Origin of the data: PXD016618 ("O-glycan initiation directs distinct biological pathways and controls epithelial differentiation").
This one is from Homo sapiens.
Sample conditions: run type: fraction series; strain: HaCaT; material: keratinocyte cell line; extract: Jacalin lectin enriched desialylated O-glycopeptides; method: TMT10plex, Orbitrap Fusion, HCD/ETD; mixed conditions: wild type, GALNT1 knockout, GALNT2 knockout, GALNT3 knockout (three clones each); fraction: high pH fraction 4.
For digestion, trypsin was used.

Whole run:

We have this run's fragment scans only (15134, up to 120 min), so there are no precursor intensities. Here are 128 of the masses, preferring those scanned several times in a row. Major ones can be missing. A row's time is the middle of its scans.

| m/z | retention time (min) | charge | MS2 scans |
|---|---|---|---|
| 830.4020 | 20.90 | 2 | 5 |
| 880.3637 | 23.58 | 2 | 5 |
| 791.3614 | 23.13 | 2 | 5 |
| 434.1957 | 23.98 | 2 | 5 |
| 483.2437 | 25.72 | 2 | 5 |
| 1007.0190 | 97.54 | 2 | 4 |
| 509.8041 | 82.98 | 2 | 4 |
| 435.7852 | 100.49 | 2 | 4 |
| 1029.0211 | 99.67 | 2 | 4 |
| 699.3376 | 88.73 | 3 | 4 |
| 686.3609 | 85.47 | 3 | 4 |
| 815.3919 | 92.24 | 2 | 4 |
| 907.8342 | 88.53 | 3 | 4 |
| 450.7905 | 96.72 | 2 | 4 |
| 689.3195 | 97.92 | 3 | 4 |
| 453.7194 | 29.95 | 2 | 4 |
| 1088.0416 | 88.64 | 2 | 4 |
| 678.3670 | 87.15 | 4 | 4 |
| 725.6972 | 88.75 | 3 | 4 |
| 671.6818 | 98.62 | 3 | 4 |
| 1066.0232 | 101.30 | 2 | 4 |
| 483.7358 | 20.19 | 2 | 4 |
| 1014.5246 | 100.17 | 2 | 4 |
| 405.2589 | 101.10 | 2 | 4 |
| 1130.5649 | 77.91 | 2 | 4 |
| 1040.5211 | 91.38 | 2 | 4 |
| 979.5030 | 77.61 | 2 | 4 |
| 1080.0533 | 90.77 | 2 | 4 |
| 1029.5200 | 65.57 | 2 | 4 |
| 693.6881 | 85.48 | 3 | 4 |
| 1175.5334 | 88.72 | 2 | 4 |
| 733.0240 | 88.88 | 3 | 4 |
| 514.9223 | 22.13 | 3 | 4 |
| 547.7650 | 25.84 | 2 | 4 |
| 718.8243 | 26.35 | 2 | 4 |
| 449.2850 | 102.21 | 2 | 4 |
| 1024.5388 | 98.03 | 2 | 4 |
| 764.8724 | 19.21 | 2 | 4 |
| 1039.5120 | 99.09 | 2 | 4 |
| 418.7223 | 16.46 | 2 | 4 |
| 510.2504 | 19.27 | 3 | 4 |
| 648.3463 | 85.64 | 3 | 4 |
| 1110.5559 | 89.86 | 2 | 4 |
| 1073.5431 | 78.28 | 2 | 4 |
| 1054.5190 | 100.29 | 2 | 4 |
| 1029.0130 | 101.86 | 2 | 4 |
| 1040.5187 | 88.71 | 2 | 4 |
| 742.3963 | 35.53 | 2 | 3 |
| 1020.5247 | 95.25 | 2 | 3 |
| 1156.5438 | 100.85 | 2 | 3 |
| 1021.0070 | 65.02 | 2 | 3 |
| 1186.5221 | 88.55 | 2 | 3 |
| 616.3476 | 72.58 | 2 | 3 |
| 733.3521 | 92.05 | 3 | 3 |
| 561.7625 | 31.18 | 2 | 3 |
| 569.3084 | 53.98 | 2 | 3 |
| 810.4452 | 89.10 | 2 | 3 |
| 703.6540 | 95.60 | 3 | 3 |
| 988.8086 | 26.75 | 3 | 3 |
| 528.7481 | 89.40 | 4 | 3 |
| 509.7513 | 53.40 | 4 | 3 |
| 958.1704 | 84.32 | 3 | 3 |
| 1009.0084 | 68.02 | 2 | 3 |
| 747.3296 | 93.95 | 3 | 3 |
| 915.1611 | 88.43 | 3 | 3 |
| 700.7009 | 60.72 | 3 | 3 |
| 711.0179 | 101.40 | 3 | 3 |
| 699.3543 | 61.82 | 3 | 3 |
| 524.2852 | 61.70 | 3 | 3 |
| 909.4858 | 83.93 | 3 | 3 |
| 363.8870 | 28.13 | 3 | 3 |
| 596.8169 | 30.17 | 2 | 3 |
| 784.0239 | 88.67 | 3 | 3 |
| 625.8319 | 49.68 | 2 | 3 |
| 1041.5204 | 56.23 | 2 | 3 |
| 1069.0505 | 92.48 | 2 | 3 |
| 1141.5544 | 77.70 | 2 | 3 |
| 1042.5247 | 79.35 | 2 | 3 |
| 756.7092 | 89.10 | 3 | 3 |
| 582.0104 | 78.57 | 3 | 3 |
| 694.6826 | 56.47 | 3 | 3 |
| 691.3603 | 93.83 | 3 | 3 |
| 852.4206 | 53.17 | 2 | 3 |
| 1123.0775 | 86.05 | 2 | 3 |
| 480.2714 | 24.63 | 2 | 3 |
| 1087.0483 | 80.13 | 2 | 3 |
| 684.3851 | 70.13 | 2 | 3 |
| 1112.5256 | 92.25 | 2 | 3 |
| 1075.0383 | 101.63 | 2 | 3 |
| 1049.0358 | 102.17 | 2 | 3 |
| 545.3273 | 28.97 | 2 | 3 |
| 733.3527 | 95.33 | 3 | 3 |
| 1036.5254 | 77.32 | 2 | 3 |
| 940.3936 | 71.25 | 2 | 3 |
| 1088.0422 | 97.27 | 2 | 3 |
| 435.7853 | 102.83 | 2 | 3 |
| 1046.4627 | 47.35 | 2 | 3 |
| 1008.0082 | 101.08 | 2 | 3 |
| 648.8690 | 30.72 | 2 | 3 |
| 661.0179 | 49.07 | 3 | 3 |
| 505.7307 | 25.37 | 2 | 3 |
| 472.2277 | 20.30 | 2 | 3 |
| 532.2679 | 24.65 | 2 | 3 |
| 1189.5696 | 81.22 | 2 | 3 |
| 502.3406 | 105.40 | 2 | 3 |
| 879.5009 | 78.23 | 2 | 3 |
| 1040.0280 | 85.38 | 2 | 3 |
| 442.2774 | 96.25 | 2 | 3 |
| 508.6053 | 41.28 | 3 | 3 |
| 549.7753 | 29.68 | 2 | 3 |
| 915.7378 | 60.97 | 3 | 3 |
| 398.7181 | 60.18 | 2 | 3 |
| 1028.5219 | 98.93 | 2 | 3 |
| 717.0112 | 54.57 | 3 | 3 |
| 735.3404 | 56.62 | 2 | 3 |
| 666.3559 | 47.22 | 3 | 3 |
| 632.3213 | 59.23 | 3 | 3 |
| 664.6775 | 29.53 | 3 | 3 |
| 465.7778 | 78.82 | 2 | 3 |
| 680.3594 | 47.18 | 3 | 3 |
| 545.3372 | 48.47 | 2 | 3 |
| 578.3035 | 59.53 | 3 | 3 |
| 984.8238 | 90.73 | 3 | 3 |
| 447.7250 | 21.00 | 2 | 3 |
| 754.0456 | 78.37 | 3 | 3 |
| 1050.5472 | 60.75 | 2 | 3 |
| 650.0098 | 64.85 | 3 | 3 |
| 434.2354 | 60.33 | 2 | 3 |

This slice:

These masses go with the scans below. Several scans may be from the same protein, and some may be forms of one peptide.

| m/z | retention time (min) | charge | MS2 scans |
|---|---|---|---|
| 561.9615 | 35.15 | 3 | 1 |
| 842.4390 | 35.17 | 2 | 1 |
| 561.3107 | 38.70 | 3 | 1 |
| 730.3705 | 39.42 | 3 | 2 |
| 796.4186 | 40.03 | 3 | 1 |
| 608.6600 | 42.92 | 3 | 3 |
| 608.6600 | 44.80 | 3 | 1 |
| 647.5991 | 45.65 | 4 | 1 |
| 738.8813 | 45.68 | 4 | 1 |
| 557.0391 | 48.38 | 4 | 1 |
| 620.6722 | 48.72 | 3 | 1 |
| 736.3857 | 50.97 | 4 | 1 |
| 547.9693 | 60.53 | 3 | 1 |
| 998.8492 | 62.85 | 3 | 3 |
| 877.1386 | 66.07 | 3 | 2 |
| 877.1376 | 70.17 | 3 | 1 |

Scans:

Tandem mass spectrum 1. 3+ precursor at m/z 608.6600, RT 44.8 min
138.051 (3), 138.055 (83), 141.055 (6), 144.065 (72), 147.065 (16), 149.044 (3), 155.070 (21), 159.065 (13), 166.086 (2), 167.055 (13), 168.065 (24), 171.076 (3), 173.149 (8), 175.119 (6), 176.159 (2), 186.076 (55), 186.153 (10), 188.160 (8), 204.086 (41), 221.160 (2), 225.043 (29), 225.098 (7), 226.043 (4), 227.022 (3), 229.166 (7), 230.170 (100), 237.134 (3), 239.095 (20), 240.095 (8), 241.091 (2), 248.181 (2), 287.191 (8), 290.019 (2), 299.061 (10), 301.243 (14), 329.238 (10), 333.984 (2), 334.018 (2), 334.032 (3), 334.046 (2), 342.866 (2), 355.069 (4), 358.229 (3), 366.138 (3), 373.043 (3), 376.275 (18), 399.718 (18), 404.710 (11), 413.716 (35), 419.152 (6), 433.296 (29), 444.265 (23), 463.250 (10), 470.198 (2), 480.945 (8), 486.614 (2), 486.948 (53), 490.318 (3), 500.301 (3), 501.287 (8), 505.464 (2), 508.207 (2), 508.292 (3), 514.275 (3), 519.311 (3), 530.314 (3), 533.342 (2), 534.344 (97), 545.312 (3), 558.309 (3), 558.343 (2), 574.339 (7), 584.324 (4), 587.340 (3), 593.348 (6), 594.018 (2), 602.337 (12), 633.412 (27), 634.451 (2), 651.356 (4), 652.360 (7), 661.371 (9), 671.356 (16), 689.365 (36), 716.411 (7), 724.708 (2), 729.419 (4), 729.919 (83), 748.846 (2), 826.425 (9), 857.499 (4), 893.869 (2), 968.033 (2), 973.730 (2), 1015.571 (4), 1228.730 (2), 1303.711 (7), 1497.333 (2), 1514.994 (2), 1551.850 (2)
Peak assignments:
376.275,y1
433.296,y2
534.344,y3
633.412,y4
857.499,y6
1015.571,y8
508.292,y8(2+)
329.238,b1
444.265,b2
501.287,b3
602.337,b4
689.365,b5
826.425,b6
413.716,b6(2+)
463.250,b7(2+)
584.324,b4-H2O
671.356,b5-H2O
404.710,b6-H2O(2+)
301.243,a1
574.339,a4
661.371,a5
138.055,ox HexNAc fragment
144.065,ox HexNAc fragment
168.065,ox HexNAc-2H2O
186.076,ox HexNAc-H2O
204.086,ox HexNAc
366.138,ox HexHexNAc
486.948,Y0(3+)
729.919,Y0(2+)
225.098,SH internal
237.134,HV internal
230.170,tag ion
Proposed peptide: (+229.16)-VDGTSHVTGK(+229.16) with O-linked sugar of composition HexNAc1Hex1 (+365.132 Da) (unlocalised)
Estimated confidence: 0.90
From: Proteinase-activated receptor 2 (F2RL1, P55085)

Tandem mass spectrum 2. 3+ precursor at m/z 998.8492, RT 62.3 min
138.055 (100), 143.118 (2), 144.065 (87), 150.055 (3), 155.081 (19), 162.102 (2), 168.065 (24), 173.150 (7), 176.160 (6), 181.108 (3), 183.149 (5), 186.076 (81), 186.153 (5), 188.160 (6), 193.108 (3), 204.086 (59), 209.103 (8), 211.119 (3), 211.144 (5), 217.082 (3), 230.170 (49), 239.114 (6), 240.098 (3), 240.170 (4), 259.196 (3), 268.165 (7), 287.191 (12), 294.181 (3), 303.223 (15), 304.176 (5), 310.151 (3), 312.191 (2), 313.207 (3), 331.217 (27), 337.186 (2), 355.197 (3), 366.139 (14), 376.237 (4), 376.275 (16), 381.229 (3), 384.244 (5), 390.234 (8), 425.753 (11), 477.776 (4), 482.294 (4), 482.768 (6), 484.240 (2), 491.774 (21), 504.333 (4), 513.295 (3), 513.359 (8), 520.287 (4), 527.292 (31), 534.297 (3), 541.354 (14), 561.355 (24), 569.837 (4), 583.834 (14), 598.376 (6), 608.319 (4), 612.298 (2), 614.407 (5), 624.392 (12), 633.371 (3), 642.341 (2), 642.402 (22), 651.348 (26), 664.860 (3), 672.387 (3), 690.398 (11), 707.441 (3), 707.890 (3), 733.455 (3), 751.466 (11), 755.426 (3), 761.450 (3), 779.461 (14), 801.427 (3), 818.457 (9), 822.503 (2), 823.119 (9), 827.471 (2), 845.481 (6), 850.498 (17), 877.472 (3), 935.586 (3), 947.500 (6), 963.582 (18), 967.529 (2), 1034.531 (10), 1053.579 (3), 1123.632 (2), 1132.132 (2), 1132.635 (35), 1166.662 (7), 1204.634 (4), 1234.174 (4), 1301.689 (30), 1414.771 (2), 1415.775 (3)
Peak assignments:
376.275,y1
504.333,y2
561.355,y3
690.398,y4
818.457,y5
947.500,y6
1034.531,y7
1204.634,y9
1301.689,y10
651.348,y10(2+)
1414.771,y11
707.890,y11(2+)
967.529,y16(2+)
331.217,b1
541.354,b3
642.402,b4
779.461,b5
390.234,b5(2+)
850.498,b6
425.753,b6(2+)
963.582,b7
482.294,b7(2+)
672.387,y4-H2O
337.186,y4-NH3(2+)
801.427,y5-NH3
642.341,y10-H2O(2+)
624.392,b4-H2O
761.450,b5-H2O
381.229,b5-H2O(2+)
303.223,a1
513.359,a3
614.407,a4
751.466,a5
822.503,a6
935.586,a7
138.055,ox HexNAc fragment
144.065,ox HexNAc fragment
168.065,ox HexNAc-2H2O
186.076,ox HexNAc-H2O
204.086,ox HexNAc
366.139,ox HexHexNAc
755.426,Y0(3+)
823.119,Y1(3+)
1132.635,Y0(2+)
1234.174,Y1(2+)
155.081,PG internal
181.108,HA-CO internal
183.149,PL-CO internal
209.103,HA internal
211.119,TH-CO internal
211.144,PL internal
217.082,SE internal
239.114,TH internal
268.165,LPG internal
294.181,PLT-H2O internal
310.151,THA internal
312.191,PLT internal
355.197,PGLS internal
484.240,PGLSE internal
520.287,PLTHA internal
612.298,PGLSEQ internal
633.371,PLTHAL internal
230.170,tag ion
1415.775,y11 M+1
Proposed peptide: (+229.16)-TPLTHALPGLSEQEGQK(+229.16) and O-linked sugar of composition HexNAc2Hex2 (+730.264 Da), position not fixed by the fragments
Estimated confidence: 0.90
From: Glypican-1 (GPC1, P35052)

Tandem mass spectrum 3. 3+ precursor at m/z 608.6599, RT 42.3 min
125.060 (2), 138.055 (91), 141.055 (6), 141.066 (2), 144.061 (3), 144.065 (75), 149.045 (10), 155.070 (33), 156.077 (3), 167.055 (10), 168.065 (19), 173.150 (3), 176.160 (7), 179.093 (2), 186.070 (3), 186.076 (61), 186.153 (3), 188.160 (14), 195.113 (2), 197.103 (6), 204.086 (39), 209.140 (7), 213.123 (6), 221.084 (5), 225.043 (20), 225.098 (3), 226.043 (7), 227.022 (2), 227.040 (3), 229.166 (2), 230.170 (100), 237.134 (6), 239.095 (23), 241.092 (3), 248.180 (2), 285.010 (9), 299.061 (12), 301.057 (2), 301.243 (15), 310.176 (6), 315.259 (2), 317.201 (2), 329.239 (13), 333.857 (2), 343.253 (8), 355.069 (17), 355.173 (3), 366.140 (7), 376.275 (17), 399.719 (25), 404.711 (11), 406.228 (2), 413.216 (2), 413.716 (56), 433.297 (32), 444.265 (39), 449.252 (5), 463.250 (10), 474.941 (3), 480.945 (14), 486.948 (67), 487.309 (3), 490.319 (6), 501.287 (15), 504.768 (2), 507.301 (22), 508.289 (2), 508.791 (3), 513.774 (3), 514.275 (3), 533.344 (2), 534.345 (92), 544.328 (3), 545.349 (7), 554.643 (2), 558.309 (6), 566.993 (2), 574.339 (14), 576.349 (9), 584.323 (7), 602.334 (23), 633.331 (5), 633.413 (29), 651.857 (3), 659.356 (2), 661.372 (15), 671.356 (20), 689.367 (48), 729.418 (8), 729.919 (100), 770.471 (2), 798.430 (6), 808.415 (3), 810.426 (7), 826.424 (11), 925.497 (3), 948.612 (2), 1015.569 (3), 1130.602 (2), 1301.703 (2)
Peak assignments:
376.275,y1
433.297,y2
534.345,y3
633.413,y4
770.471,y5
1015.569,y8
508.289,y8(2+)
1130.602,y9
329.239,b1
444.265,b2
501.287,b3
602.334,b4
689.367,b5
826.424,b6
413.716,b6(2+)
925.497,b7
463.250,b7(2+)
513.774,b8(2+)
584.323,b4-H2O
671.356,b5-H2O
808.415,b6-H2O
404.711,b6-H2O(2+)
504.768,b8-H2O(2+)
301.243,a1
574.339,a4
661.372,a5
798.430,a6
138.055,ox HexNAc fragment
144.065,ox HexNAc fragment
168.065,ox HexNAc-2H2O
186.076,ox HexNAc-H2O
204.086,ox HexNAc
366.140,ox HexHexNAc
486.948,Y0(3+)
554.643,Y1(3+)
729.919,Y0(2+)
197.103,SH-CO internal
209.140,HV-CO internal
225.098,SH internal
237.134,HV internal
230.170,tag ion
508.791,y8(2+) M+1
514.275,b8(2+) M+1
Proposed peptide: (+229.16)-VDGTSHVTGK(+229.16) with O-linked sugar of composition HexNAc1Hex1 (+365.132 Da); the site is not settled
Estimated confidence: 0.90
From: Proteinase-activated receptor 2 (F2RL1, P55085)

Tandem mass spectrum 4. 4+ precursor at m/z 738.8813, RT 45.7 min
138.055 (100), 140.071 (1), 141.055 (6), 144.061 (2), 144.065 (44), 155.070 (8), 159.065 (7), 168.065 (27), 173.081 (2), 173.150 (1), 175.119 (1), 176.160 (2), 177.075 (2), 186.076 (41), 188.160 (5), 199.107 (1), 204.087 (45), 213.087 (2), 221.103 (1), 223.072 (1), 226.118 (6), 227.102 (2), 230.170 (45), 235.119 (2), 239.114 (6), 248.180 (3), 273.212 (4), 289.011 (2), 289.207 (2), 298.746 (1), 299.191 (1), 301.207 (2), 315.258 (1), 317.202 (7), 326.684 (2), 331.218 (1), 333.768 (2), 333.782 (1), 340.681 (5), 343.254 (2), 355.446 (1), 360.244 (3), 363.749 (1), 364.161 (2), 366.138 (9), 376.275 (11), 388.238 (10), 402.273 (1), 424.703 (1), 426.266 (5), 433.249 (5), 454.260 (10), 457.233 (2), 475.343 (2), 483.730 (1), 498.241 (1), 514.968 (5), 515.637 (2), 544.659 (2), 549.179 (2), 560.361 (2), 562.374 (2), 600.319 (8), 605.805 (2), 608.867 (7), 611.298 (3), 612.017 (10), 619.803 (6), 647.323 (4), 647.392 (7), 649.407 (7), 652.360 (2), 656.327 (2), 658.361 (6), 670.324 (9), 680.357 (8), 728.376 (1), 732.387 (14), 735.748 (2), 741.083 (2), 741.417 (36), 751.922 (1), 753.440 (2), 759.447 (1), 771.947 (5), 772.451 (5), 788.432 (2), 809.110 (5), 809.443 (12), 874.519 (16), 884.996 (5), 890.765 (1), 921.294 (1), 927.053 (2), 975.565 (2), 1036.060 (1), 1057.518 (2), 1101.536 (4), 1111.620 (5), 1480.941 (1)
Peak assignments:
376.275,y1
560.361,y3
647.392,y4
608.867,y7(2+)
771.947,y10(2+)
514.968,y10(3+)
884.996,y12(2+)
317.202,b1
454.260,b2
680.357,b4
340.681,b4(2+)
788.432,b10(2+)
289.207,a1
426.266,a2
652.360,a4
138.055,ox HexNAc fragment
144.065,ox HexNAc fragment
168.065,ox HexNAc-2H2O
186.076,ox HexNAc-H2O
204.087,ox HexNAc
366.138,ox HexHexNAc
741.417,Y0(3+)
809.110,Y1(3+)
1111.620,Y0(2+)
199.107,TP internal
226.118,PQ internal
227.102,PE internal
235.119,HP internal
364.161,HPE internal
230.170,tag ion
772.451,y10(2+) M+1
809.443,Y1(3+) M+1
Proposed peptide: (+229.16)-SHPEPQTPK(+229.16)DSPSK(+229.16) plus O-linked sugar of composition HexNAc2Hex2 (+730.264 Da), site not determined
Estimated confidence: 0.90
From: Trans-Golgi network integral membrane protein 2 (TGOLN2, O43493)

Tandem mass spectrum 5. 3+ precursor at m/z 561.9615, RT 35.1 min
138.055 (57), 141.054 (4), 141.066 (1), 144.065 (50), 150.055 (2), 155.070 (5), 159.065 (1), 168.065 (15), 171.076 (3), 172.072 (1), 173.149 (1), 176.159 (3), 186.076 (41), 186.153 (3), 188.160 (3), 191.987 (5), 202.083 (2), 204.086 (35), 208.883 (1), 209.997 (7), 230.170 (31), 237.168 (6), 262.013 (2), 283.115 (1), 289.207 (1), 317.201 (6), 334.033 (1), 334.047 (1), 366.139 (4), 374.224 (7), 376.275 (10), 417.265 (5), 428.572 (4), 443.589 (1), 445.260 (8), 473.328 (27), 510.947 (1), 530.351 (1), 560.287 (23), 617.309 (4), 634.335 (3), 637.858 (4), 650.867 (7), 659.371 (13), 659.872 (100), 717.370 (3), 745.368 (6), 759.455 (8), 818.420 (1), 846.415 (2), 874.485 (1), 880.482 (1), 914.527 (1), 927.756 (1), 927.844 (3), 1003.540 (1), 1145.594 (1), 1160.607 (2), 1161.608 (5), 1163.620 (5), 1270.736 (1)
Peak assignments:
376.275,y1
473.328,y2
237.168,y2(2+)
759.455,y5
874.485,y6
317.201,b1
374.224,b2
445.260,b3
560.287,b4
617.309,b5
745.368,b6
846.415,b7
289.207,a1
417.265,a3
717.370,a6
818.420,a7
138.055,ox HexNAc fragment
144.065,ox HexNAc fragment
168.065,ox HexNAc-2H2O
186.076,ox HexNAc-H2O
204.086,ox HexNAc
366.139,ox HexHexNAc
659.872,Y0(2+)
230.170,tag ion
Proposed peptide: (+229.16)-SGADGQTPK(+229.16) with O-linked sugar of composition HexNAc1Hex1 (+365.132 Da); the site is not settled
Estimated confidence: 0.90
From: Trans-Golgi network integral membrane protein 2 (TGOLN2, O43493)

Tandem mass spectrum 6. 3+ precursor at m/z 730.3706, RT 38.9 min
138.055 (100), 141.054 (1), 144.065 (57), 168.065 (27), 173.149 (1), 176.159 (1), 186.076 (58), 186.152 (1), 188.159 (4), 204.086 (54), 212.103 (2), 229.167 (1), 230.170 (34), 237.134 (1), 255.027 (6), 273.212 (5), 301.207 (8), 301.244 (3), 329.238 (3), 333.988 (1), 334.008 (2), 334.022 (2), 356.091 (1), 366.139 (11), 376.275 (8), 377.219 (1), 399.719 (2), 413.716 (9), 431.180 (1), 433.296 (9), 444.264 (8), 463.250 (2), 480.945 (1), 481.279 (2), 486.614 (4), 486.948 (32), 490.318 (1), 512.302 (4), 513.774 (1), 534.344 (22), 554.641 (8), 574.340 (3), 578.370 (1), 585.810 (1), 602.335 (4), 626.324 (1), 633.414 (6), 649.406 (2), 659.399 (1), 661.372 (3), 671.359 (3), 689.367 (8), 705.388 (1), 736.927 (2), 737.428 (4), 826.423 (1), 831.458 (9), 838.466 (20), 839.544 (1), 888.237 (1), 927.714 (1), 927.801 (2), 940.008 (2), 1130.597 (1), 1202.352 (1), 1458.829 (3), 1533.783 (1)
Peak assignments:
376.275,y1
433.296,y2
534.344,y3
633.414,y4
1130.597,y9
329.238,b1
444.264,b2
602.335,b4
689.367,b5
826.423,b6
413.716,b6(2+)
463.250,b7(2+)
513.774,b8(2+)
671.359,b5-H2O
301.244,a1
574.340,a4
661.372,a5
138.055,ox HexNAc fragment
144.065,ox HexNAc fragment
168.065,ox HexNAc-2H2O
186.076,ox HexNAc-H2O
204.086,ox HexNAc
366.139,ox HexHexNAc
486.948,Y0(3+)
554.641,Y1(3+)
831.458,Y1(2+)
1458.829,Y0
237.134,HV internal
230.170,tag ion
Proposed peptide: (+229.16)-VDGTSHVTGK(+229.16) and O-linked sugar of composition HexNAc2Hex2 (+730.264 Da), position not fixed by the fragments
Estimated confidence: 0.90
From: Proteinase-activated receptor 2 (F2RL1, P55085)

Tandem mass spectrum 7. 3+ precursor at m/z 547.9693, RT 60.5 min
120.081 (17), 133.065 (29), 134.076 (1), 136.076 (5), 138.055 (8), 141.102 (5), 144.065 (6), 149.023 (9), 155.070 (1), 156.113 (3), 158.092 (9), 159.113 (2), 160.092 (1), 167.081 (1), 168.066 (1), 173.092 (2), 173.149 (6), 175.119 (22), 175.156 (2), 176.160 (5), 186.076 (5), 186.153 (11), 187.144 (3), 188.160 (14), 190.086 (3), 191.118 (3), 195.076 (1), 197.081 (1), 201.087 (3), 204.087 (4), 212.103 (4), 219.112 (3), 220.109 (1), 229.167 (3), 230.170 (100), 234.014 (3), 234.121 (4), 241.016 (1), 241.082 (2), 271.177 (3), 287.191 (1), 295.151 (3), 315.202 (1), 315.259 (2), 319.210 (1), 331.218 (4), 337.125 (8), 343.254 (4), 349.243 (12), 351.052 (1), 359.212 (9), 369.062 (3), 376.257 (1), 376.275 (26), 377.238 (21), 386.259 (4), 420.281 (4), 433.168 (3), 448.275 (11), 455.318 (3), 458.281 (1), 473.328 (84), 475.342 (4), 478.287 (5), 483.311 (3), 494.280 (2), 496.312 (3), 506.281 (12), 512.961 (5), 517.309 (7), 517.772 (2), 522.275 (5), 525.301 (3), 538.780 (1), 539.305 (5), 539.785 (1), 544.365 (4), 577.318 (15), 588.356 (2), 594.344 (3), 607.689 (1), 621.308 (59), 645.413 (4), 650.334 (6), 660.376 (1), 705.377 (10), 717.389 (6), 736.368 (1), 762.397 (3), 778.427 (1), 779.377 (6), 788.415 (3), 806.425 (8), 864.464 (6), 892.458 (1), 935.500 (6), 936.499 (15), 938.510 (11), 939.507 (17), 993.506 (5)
Peak assignments:
376.275,y1
359.212,b1
522.275,b2
650.334,b3
779.377,b4
892.458,b5
331.218,a1
494.280,a2
864.464,a5
136.076,immonium Y
230.170,tag ion
Proposed peptide: (+229.16)-EYQELM(+15.99)NIK(+229.16)
Estimated confidence: 0.90
From: Keratin, type II cytoskeletal 75 (KRT75, O95678) (or a close relative)

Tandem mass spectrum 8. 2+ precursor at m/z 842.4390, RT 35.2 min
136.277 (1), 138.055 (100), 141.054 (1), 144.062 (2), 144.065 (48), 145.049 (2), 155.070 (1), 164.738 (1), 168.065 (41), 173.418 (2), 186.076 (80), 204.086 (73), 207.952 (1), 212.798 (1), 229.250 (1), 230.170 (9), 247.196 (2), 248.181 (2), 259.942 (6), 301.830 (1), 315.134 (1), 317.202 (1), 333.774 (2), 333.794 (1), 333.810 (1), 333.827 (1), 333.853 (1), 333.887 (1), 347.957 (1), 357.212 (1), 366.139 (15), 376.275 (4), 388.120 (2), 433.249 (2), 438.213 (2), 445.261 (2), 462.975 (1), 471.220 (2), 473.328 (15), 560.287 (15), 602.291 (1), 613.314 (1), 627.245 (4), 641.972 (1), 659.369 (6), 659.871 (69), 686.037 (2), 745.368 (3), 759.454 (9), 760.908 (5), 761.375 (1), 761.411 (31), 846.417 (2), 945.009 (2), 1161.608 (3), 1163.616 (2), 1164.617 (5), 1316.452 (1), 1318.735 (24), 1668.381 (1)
Peak assignments:
376.275,y1
473.328,y2
759.454,y5
317.202,b1
445.261,b3
560.287,b4
745.368,b6
846.417,b7
138.055,ox HexNAc fragment
144.065,ox HexNAc fragment
168.065,ox HexNAc-2H2O
186.076,ox HexNAc-H2O
204.086,ox HexNAc
366.139,ox HexHexNAc
659.871,Y0(2+)
761.411,Y1(2+)
1318.735,Y0
230.170,tag ion
Proposed peptide: (+229.16)-SGADGQTPK(+229.16) with O-linked sugar of composition HexNAc1Hex1 (+365.132 Da) (unlocalised)
Estimated confidence: 0.90
From: Trans-Golgi network integral membrane protein 2 (TGOLN2, O43493)

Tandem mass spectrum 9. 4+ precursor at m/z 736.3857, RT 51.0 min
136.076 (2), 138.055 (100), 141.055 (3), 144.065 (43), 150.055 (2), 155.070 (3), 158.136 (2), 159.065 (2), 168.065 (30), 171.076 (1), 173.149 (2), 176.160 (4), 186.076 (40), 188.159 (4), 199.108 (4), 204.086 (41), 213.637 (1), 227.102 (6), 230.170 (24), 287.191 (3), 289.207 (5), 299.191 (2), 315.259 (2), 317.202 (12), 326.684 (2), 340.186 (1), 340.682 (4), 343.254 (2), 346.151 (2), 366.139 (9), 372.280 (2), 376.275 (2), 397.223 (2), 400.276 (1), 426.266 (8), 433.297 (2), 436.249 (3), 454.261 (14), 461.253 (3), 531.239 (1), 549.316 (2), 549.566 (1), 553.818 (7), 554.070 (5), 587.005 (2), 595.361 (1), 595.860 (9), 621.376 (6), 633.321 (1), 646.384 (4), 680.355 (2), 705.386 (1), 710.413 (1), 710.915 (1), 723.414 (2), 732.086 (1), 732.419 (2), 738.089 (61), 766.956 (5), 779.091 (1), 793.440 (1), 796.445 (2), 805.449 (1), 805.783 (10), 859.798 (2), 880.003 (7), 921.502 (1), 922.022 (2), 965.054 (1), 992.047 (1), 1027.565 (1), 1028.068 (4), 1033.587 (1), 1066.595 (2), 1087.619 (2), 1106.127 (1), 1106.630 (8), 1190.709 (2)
Peak assignments:
376.275,y1
433.297,y2
621.376,y4
1190.709,y7
595.860,y7(2+)
646.384,y8(2+)
710.413,y9(2+)
766.956,y10(2+)
880.003,y12(2+)
587.005,y12(3+)
317.202,b1
454.261,b2
680.355,b4
340.682,b4(2+)
793.440,b5
397.223,b5(2+)
921.502,b6
461.253,b6(2+)
796.445,b10(2+)
436.249,b2-H2O
289.207,a1
426.266,a2
138.055,ox HexNAc fragment
144.065,ox HexNAc fragment
168.065,ox HexNAc-2H2O
186.076,ox HexNAc-H2O
204.086,ox HexNAc
366.139,ox HexHexNAc
553.818,Y0(4+)
738.089,Y0(3+)
805.783,Y1(3+)
1106.630,Y0(2+)
199.108,TP internal
227.102,PE internal
340.186,PEL internal
230.170,tag ion
554.070,Y0(4+) M+1
710.915,y9(2+) M+1
Proposed peptide: (+229.16)-SHPELQTPK(+229.16)DSTGK(+229.16), carrying O-linked sugar of composition HexNAc2Hex2 (+730.264 Da) at an undetermined site
Estimated confidence: 0.90
From: Trans-Golgi network integral membrane protein 2 (TGOLN2, O43493)

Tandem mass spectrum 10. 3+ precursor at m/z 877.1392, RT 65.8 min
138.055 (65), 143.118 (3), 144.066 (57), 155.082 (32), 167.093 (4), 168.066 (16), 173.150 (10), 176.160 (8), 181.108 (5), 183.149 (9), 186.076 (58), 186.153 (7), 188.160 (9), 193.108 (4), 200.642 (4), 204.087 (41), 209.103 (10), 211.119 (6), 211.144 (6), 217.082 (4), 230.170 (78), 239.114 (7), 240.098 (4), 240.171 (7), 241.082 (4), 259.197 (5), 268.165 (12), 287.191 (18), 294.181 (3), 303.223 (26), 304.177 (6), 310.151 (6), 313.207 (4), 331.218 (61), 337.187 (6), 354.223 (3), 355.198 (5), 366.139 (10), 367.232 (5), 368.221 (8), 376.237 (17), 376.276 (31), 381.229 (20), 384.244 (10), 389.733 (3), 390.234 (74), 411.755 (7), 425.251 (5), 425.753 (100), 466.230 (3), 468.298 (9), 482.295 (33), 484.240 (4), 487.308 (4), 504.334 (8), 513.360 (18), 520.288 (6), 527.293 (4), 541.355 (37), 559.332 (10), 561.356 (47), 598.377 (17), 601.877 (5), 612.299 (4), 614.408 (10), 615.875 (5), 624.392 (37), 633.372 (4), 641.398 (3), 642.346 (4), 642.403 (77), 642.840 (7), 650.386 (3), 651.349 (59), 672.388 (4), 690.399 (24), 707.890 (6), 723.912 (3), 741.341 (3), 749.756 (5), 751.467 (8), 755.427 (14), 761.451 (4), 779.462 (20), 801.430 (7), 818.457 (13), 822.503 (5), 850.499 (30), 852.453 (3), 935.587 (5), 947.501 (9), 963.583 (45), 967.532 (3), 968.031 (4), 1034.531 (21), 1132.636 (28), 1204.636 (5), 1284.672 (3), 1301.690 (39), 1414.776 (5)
Peak assignments:
376.276,y1
504.334,y2
561.356,y3
690.399,y4
818.457,y5
947.501,y6
1034.531,y7
1204.636,y9
1301.690,y10
651.349,y10(2+)
1414.776,y11
707.890,y11(2+)
967.532,y16(2+)
331.218,b1
541.355,b3
642.403,b4
779.462,b5
390.234,b5(2+)
850.499,b6
425.753,b6(2+)
963.583,b7
482.295,b7(2+)
559.332,b9(2+)
615.875,b10(2+)
723.912,b12(2+)
487.308,y2-NH3
672.388,y4-H2O
337.187,y4-NH3(2+)
801.430,y5-NH3
1284.672,y10-NH3
642.346,y10-H2O(2+)
642.840,y10-NH3(2+)
624.392,b4-H2O
761.451,b5-H2O
381.229,b5-H2O(2+)
650.386,b11-H2O(2+)
303.223,a1
513.360,a3
614.408,a4
751.467,a5
822.503,a6
935.587,a7
138.055,ox HexNAc fragment
144.066,ox HexNAc fragment
168.066,ox HexNAc-2H2O
186.076,ox HexNAc-H2O
204.087,ox HexNAc
366.139,ox HexHexNAc
755.427,Y0(3+)
1132.636,Y0(2+)
155.082,PG internal
181.108,HA-CO internal
183.149,PL-CO internal
209.103,HA internal
211.119,TH-CO internal
211.144,PL internal
217.082,SE internal
239.114,TH internal
268.165,LPG internal
310.151,THA internal
355.198,PGLS internal
484.240,PGLSE internal
520.288,PLTHA internal
612.299,PGLSEQ internal
633.372,PLTHAL internal
230.170,tag ion
968.031,y16(2+) M+1
Proposed peptide: (+229.16)-TPLTHALPGLSEQEGQK(+229.16), carrying O-linked sugar of composition HexNAc1Hex1 (+365.132 Da) at an undetermined site
Estimated confidence: 0.90
From: Glypican-1 (GPC1, P35052)

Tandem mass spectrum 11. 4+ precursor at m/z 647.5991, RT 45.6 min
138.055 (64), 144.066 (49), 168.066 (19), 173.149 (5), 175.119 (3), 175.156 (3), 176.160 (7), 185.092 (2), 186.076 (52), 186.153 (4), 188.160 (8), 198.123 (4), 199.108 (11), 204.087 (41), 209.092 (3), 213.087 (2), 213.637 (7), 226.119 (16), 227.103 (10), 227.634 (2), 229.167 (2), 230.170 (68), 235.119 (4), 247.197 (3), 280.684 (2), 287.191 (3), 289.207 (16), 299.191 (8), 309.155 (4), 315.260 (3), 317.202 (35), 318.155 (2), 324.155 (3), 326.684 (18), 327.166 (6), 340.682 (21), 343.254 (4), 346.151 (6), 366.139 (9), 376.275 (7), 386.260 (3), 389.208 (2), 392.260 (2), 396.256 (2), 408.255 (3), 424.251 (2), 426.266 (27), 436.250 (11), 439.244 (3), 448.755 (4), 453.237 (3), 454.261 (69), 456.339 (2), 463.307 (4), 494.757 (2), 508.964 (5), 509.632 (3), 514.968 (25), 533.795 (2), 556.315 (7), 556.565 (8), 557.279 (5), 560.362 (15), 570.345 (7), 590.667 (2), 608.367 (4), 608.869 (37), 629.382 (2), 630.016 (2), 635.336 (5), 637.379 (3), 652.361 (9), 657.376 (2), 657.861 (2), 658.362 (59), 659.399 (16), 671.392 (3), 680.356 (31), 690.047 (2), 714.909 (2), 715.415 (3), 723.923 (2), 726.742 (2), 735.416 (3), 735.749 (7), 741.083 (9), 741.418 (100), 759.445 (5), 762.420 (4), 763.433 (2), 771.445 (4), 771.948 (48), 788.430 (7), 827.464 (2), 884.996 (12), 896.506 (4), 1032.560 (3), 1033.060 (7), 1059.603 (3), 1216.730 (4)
Peak assignments:
376.275,y1
463.307,y2
560.362,y3
280.684,y3(2+)
762.420,y5
1216.730,y7
608.869,y7(2+)
659.399,y8(2+)
771.948,y10(2+)
514.968,y10(3+)
884.996,y12(2+)
317.202,b1
454.261,b2
227.634,b2(2+)
680.356,b4
340.682,b4(2+)
389.208,b5(2+)
453.237,b6(2+)
788.430,b10(2+)
629.382,y4-H2O
714.909,y9-NH3(2+)
763.433,y10-NH3(2+)
827.464,y11-H2O(2+)
436.250,b2-H2O
494.757,b7-H2O(2+)
289.207,a1
426.266,a2
652.361,a4
138.055,ox HexNAc fragment
144.066,ox HexNAc fragment
168.066,ox HexNAc-2H2O
186.076,ox HexNAc-H2O
204.087,ox HexNAc
366.139,ox HexHexNAc
556.315,Y0(4+)
741.418,Y0(3+)
185.092,SP internal
198.123,PQ-CO internal
199.108,TP internal
209.092,PE-H2O internal
226.119,PQ internal
227.103,PE internal
235.119,HP internal
309.155,PQT-H2O internal
324.155,PEP internal
327.166,PQT internal
570.345,PK(+229.16)D internal
657.376,PK(+229.16)DS internal
671.392,TPK(+229.16)D internal
896.506,PQTPK(+229.16)D internal
230.170,tag ion
556.565,Y0(4+) M+1
715.415,y9-NH3(2+) M+1
Proposed peptide: (+229.16)-SHPEPQTPK(+229.16)DSPSK(+229.16) + O-linked sugar of composition HexNAc1Hex1 (+365.132 Da) (site open)
Estimated confidence: 0.90
From: Trans-Golgi network integral membrane protein 2 (TGOLN2, O43493)

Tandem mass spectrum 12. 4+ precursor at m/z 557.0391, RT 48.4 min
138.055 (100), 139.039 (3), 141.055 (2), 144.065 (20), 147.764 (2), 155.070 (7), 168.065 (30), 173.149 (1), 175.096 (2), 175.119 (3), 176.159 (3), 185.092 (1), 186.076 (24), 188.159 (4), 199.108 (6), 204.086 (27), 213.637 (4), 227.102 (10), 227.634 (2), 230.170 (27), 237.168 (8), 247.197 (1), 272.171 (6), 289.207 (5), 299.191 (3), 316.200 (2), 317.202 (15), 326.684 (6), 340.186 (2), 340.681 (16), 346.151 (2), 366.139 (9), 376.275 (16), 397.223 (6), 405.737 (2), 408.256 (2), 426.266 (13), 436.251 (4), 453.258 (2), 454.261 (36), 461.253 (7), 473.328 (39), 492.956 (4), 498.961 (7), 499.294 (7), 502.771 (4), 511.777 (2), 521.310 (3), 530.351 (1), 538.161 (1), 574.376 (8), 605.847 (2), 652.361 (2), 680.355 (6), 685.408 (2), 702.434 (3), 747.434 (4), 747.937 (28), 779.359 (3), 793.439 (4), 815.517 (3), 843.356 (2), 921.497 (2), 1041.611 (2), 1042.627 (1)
Peak assignments:
376.275,y1
473.328,y2
237.168,y2(2+)
574.376,y3
702.434,y4
815.517,y5
1041.611,y7
521.310,y7(2+)
317.202,b1
454.261,b2
227.634,b2(2+)
680.355,b4
340.681,b4(2+)
793.439,b5
397.223,b5(2+)
921.497,b6
461.253,b6(2+)
511.777,b7(2+)
685.408,y4-NH3
436.251,b2-H2O
502.771,b7-H2O(2+)
289.207,a1
426.266,a2
652.361,a4
138.055,ox HexNAc fragment
144.065,ox HexNAc fragment
168.065,ox HexNAc-2H2O
186.076,ox HexNAc-H2O
204.086,ox HexNAc
366.139,ox HexHexNAc
498.961,Y0(3+)
747.937,Y0(2+)
199.108,TP internal
227.102,PE internal
340.186,PEL internal
230.170,tag ion
499.294,Y0(3+) M+1
Proposed peptide: (+229.16)-SHPELQTPK(+229.16) and O-linked sugar of composition HexNAc2Hex2 (+730.264 Da), position not fixed by the fragments
Estimated confidence: 0.90
From: Trans-Golgi network integral membrane protein 2 (TGOLN2, O43493)

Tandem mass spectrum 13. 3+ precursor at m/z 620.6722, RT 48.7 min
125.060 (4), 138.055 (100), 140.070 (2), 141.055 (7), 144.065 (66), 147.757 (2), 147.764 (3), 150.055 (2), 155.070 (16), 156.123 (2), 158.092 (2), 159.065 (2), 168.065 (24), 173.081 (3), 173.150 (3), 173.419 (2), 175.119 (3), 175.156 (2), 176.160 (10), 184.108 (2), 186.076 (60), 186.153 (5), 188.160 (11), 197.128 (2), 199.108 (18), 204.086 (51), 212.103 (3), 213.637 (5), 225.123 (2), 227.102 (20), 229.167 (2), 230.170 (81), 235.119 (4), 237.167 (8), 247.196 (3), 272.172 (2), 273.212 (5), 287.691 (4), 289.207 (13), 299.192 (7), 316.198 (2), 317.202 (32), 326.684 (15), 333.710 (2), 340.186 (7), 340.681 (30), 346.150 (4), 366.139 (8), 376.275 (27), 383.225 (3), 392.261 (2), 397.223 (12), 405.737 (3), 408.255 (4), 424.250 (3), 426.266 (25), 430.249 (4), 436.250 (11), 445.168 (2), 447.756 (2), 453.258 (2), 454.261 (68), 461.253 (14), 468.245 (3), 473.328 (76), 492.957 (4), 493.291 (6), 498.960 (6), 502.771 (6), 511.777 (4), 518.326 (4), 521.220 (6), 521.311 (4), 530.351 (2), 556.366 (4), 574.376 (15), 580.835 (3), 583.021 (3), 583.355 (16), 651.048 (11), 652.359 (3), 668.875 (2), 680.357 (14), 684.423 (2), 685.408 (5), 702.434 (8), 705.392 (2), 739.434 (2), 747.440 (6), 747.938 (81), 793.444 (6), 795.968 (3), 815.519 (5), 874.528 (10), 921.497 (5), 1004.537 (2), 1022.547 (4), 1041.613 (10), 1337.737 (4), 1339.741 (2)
Peak assignments:
376.275,y1
473.328,y2
237.167,y2(2+)
574.376,y3
287.691,y3(2+)
702.434,y4
815.519,y5
1041.613,y7
521.311,y7(2+)
317.202,b1
454.261,b2
680.357,b4
340.681,b4(2+)
793.444,b5
397.223,b5(2+)
921.497,b6
461.253,b6(2+)
1022.547,b7
511.777,b7(2+)
556.366,y3-H2O
684.423,y4-H2O
685.408,y4-NH3
580.835,y8-H2O(2+)
436.250,b2-H2O
1004.537,b7-H2O
502.771,b7-H2O(2+)
289.207,a1
426.266,a2
652.359,a4
138.055,ox HexNAc fragment
144.065,ox HexNAc fragment
168.065,ox HexNAc-2H2O
186.076,ox HexNAc-H2O
204.086,ox HexNAc
366.139,ox HexHexNAc
498.960,Y0(3+)
747.938,Y0(2+)
199.108,TP internal
227.102,PE internal
235.119,HP internal
340.186,PEL internal
468.245,PELQ internal
230.170,tag ion
Proposed peptide: (+229.16)-SHPELQTPK(+229.16) with O-linked sugar of composition HexNAc1Hex1 (+365.132 Da) (unlocalised)
Estimated confidence: 0.90
From: Trans-Golgi network integral membrane protein 2 (TGOLN2, O43493)

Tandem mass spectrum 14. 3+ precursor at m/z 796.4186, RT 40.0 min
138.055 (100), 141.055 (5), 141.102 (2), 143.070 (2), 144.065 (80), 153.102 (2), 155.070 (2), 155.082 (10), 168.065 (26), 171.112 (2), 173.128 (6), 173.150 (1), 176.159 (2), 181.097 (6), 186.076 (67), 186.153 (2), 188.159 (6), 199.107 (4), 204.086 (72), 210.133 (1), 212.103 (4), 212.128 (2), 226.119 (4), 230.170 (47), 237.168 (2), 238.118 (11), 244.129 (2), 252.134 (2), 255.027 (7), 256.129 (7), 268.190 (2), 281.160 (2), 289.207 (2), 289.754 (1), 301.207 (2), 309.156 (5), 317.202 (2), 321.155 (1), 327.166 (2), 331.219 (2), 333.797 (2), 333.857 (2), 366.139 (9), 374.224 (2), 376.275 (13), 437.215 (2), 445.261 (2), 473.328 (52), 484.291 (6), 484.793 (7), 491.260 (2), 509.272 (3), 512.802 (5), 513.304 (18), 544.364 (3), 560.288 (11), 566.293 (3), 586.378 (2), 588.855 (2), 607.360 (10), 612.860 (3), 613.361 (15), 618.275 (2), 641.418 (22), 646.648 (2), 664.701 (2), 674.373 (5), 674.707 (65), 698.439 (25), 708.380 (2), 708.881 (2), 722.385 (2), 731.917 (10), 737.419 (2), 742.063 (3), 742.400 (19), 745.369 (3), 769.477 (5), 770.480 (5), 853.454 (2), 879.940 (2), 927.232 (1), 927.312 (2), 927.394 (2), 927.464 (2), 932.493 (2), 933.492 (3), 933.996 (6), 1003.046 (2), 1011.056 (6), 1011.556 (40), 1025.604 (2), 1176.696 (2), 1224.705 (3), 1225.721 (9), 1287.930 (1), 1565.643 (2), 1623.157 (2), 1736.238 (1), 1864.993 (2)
Peak assignments:
376.275,y1
607.360,y4
722.385,y5
1176.696,y7
588.855,y7(2+)
731.917,y10(2+)
853.454,y13(2+)
317.202,b1
374.224,b2
445.261,b3
560.288,b4
745.369,b6
708.380,b10(2+)
289.207,a1
138.055,ox HexNAc fragment
144.065,ox HexNAc fragment
168.065,ox HexNAc-2H2O
186.076,ox HexNAc-H2O
204.086,ox HexNAc
366.139,ox HexHexNAc
674.707,Y0(3+)
742.400,Y1(3+)
1011.556,Y0(2+)
171.112,TP-CO internal
181.097,TP-H2O internal
199.107,TP internal
309.156,QTP-H2O internal
327.166,QTP internal
230.170,tag ion
708.881,b10(2+) M+1
Proposed peptide: (+229.16)-SGADGQTPK(+229.16)DGSSK(+229.16) plus O-linked sugar of composition HexNAc1Hex1 (+365.132 Da), site not determined
Estimated confidence: 0.90
From: Trans-Golgi network integral membrane protein 2 (TGOLN2, O43493)

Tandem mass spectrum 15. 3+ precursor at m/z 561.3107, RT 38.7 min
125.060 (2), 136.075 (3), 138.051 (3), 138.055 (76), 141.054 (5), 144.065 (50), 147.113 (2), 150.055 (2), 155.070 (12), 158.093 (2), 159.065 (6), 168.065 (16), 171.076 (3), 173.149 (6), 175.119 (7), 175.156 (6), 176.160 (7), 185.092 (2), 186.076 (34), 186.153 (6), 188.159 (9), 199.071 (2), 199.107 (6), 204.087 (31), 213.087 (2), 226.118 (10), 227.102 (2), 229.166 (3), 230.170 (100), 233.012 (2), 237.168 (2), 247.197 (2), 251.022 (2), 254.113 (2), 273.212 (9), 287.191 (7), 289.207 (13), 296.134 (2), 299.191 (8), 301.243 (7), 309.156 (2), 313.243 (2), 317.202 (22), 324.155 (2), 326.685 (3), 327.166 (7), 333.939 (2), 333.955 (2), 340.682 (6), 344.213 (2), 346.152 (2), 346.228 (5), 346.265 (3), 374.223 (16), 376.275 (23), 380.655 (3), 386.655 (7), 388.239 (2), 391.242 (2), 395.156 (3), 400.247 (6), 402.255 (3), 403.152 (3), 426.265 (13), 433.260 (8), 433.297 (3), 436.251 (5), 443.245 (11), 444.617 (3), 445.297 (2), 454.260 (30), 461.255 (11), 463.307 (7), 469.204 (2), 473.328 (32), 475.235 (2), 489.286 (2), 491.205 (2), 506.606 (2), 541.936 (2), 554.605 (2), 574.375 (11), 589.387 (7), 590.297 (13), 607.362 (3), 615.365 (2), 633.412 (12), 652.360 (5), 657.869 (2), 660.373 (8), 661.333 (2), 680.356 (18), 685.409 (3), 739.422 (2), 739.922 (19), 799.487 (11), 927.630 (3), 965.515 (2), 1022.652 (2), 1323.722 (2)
Peak assignments:
376.275,y1
473.328,y2
237.168,y2(2+)
574.375,y3
799.487,y5
400.247,y5(2+)
317.202,b1
454.260,b2
680.356,b4
340.682,b4(2+)
685.409,y4-NH3
391.242,y5-H2O(2+)
436.251,b2-H2O
289.207,a1
426.265,a2
652.360,a4
138.055,ox HexNAc fragment
144.065,ox HexNAc fragment
168.065,ox HexNAc-2H2O
186.076,ox HexNAc-H2O
204.087,ox HexNAc
739.922,Y0(2+)
199.107,TP internal
226.118,PQ internal
227.102,PE internal
309.156,PQT-H2O internal
324.155,PEP internal
327.166,PQT internal
230.170,tag ion
Proposed peptide: (+229.16)-SHPEPQTPK(+229.16) + O-linked sugar of composition HexNAc1 (+203.079 Da) (site open)
Estimated confidence: 0.90
From: Trans-Golgi network integral membrane protein 2 (TGOLN2, O43493)

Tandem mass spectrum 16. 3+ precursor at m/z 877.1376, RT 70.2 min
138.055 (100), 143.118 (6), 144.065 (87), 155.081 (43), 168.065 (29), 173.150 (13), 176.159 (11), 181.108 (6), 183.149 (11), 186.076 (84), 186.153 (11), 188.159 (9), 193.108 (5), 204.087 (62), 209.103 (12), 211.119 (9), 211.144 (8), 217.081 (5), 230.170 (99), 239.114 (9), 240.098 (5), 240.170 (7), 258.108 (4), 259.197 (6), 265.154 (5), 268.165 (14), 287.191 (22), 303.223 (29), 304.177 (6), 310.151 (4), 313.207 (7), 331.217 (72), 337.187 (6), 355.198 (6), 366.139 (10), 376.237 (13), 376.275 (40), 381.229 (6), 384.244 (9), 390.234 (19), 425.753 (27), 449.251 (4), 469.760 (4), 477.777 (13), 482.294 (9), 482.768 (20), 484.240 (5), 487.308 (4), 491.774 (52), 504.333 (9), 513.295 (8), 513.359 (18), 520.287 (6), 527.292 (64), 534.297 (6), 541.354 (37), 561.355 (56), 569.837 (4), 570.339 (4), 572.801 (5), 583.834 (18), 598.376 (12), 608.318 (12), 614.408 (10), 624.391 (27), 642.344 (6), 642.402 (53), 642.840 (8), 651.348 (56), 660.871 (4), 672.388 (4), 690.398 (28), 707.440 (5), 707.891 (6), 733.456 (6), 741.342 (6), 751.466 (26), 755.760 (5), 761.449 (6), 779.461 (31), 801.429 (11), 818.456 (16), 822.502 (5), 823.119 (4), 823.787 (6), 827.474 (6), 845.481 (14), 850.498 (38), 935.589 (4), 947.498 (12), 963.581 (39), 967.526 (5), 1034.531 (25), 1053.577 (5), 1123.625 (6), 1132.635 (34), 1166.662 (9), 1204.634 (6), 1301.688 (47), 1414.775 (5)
Peak assignments:
376.275,y1
504.333,y2
561.355,y3
690.398,y4
818.456,y5
947.498,y6
1034.531,y7
1204.634,y9
1301.688,y10
651.348,y10(2+)
1414.775,y11
707.891,y11(2+)
967.526,y16(2+)
331.217,b1
541.354,b3
642.402,b4
779.461,b5
390.234,b5(2+)
850.498,b6
425.753,b6(2+)
963.581,b7
482.294,b7(2+)
487.308,y2-NH3
672.388,y4-H2O
337.187,y4-NH3(2+)
801.429,y5-NH3
642.344,y10-H2O(2+)
642.840,y10-NH3(2+)
624.391,b4-H2O
761.449,b5-H2O
381.229,b5-H2O(2+)
303.223,a1
513.359,a3
614.408,a4
751.466,a5
822.502,a6
935.589,a7
138.055,ox HexNAc fragment
144.065,ox HexNAc fragment
168.065,ox HexNAc-2H2O
186.076,ox HexNAc-H2O
204.087,ox HexNAc
366.139,ox HexHexNAc
823.119,Y1(3+)
1132.635,Y0(2+)
155.081,PG internal
181.108,HA-CO internal
183.149,PL-CO internal
209.103,HA internal
211.119,TH-CO internal
211.144,PL internal
217.081,SE internal
239.114,TH internal
240.098,EQ-H2O internal
258.108,EQ internal
268.165,LPG internal
310.151,THA internal
355.198,PGLS internal
449.251,PLTH internal
484.240,PGLSE internal
520.287,PLTHA internal
230.170,tag ion
Proposed peptide: (+229.16)-TPLTHALPGLSEQEGQK(+229.16) plus O-linked sugar of composition HexNAc1Hex1 (+365.132 Da), site not determined
Estimated confidence: 0.90
From: Glypican-1 (GPC1, P35052)

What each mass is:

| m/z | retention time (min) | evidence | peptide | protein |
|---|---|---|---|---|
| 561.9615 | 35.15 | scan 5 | (+229.16)-SGADGQTPK(+229.16) plus O-linked sugar of composition HexNAc1Hex1 (+365.132 Da), site not determined | TGOLN2 |
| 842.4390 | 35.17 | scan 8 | (+229.16)-SGADGQTPK(+229.16) with O-linked sugar of composition HexNAc1Hex1 (+365.132 Da) (unlocalised) | TGOLN2 |
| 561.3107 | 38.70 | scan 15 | (+229.16)-SHPEPQTPK(+229.16) plus O-linked sugar of composition HexNAc1 (+203.079 Da), site not determined | TGOLN2 |
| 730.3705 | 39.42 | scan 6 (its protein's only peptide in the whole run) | (+229.16)-VDGTSHVTGK(+229.16) with O-linked sugar of composition HexNAc2Hex2 (+730.264 Da) (unlocalised) | F2RL1 (rests on one peptide) |
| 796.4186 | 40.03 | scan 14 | (+229.16)-SGADGQTPK(+229.16)DGSSK(+229.16) with O-linked sugar of composition HexNAc1Hex1 (+365.132 Da) (unlocalised) | TGOLN2 |
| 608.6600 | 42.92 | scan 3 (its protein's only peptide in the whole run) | (+229.16)-VDGTSHVTGK(+229.16) with O-linked sugar of composition HexNAc1Hex1 (+365.132 Da) (unlocalised) | F2RL1 (rests on one peptide) |
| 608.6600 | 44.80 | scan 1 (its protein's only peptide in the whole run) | (+229.16)-VDGTSHVTGK(+229.16), carrying O-linked sugar of composition HexNAc1Hex1 (+365.132 Da) at an undetermined site | F2RL1 (rests on one peptide) |
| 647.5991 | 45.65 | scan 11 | (+229.16)-SHPEPQTPK(+229.16)DSPSK(+229.16) with O-linked sugar of composition HexNAc1Hex1 (+365.132 Da) (unlocalised) | TGOLN2 |
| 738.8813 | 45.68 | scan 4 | (+229.16)-SHPEPQTPK(+229.16)DSPSK(+229.16) plus O-linked sugar of composition HexNAc2Hex2 (+730.264 Da), site not determined | TGOLN2 |
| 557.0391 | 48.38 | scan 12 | (+229.16)-SHPELQTPK(+229.16) + O-linked sugar of composition HexNAc2Hex2 (+730.264 Da) (site open) | TGOLN2 |
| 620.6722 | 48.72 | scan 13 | (+229.16)-SHPELQTPK(+229.16) plus O-linked sugar of composition HexNAc1Hex1 (+365.132 Da), site not determined | TGOLN2 |
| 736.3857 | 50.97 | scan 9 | (+229.16)-SHPELQTPK(+229.16)DSTGK(+229.16) + O-linked sugar of composition HexNAc2Hex2 (+730.264 Da) (site open) | TGOLN2 |
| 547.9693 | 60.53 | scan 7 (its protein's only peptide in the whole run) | (+229.16)-EYQELM(+15.99)NIK(+229.16) | KRT75 (or a close relative) (rests on one peptide) |
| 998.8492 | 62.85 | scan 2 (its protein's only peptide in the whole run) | (+229.16)-TPLTHALPGLSEQEGQK(+229.16) plus O-linked sugar of composition HexNAc2Hex2 (+730.264 Da), site not determined | GPC1 (rests on one peptide) |
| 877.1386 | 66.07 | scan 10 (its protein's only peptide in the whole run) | (+229.16)-TPLTHALPGLSEQEGQK(+229.16), carrying O-linked sugar of composition HexNAc1Hex1 (+365.132 Da) at an undetermined site | GPC1 (rests on one peptide) |
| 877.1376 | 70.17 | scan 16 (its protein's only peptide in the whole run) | (+229.16)-TPLTHALPGLSEQEGQK(+229.16) plus O-linked sugar of composition HexNAc1Hex1 (+365.132 Da), site not determined | GPC1 (rests on one peptide) |

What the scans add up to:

- Scans 4, 5, 8, 9, 11, 12, 13, 14 and 15: 6 peptides of Trans-Golgi network integral membrane protein 2 (TGOLN2, O43493). These scans cover residues 56-69, 126-139 and 182-195 of its 437 residues.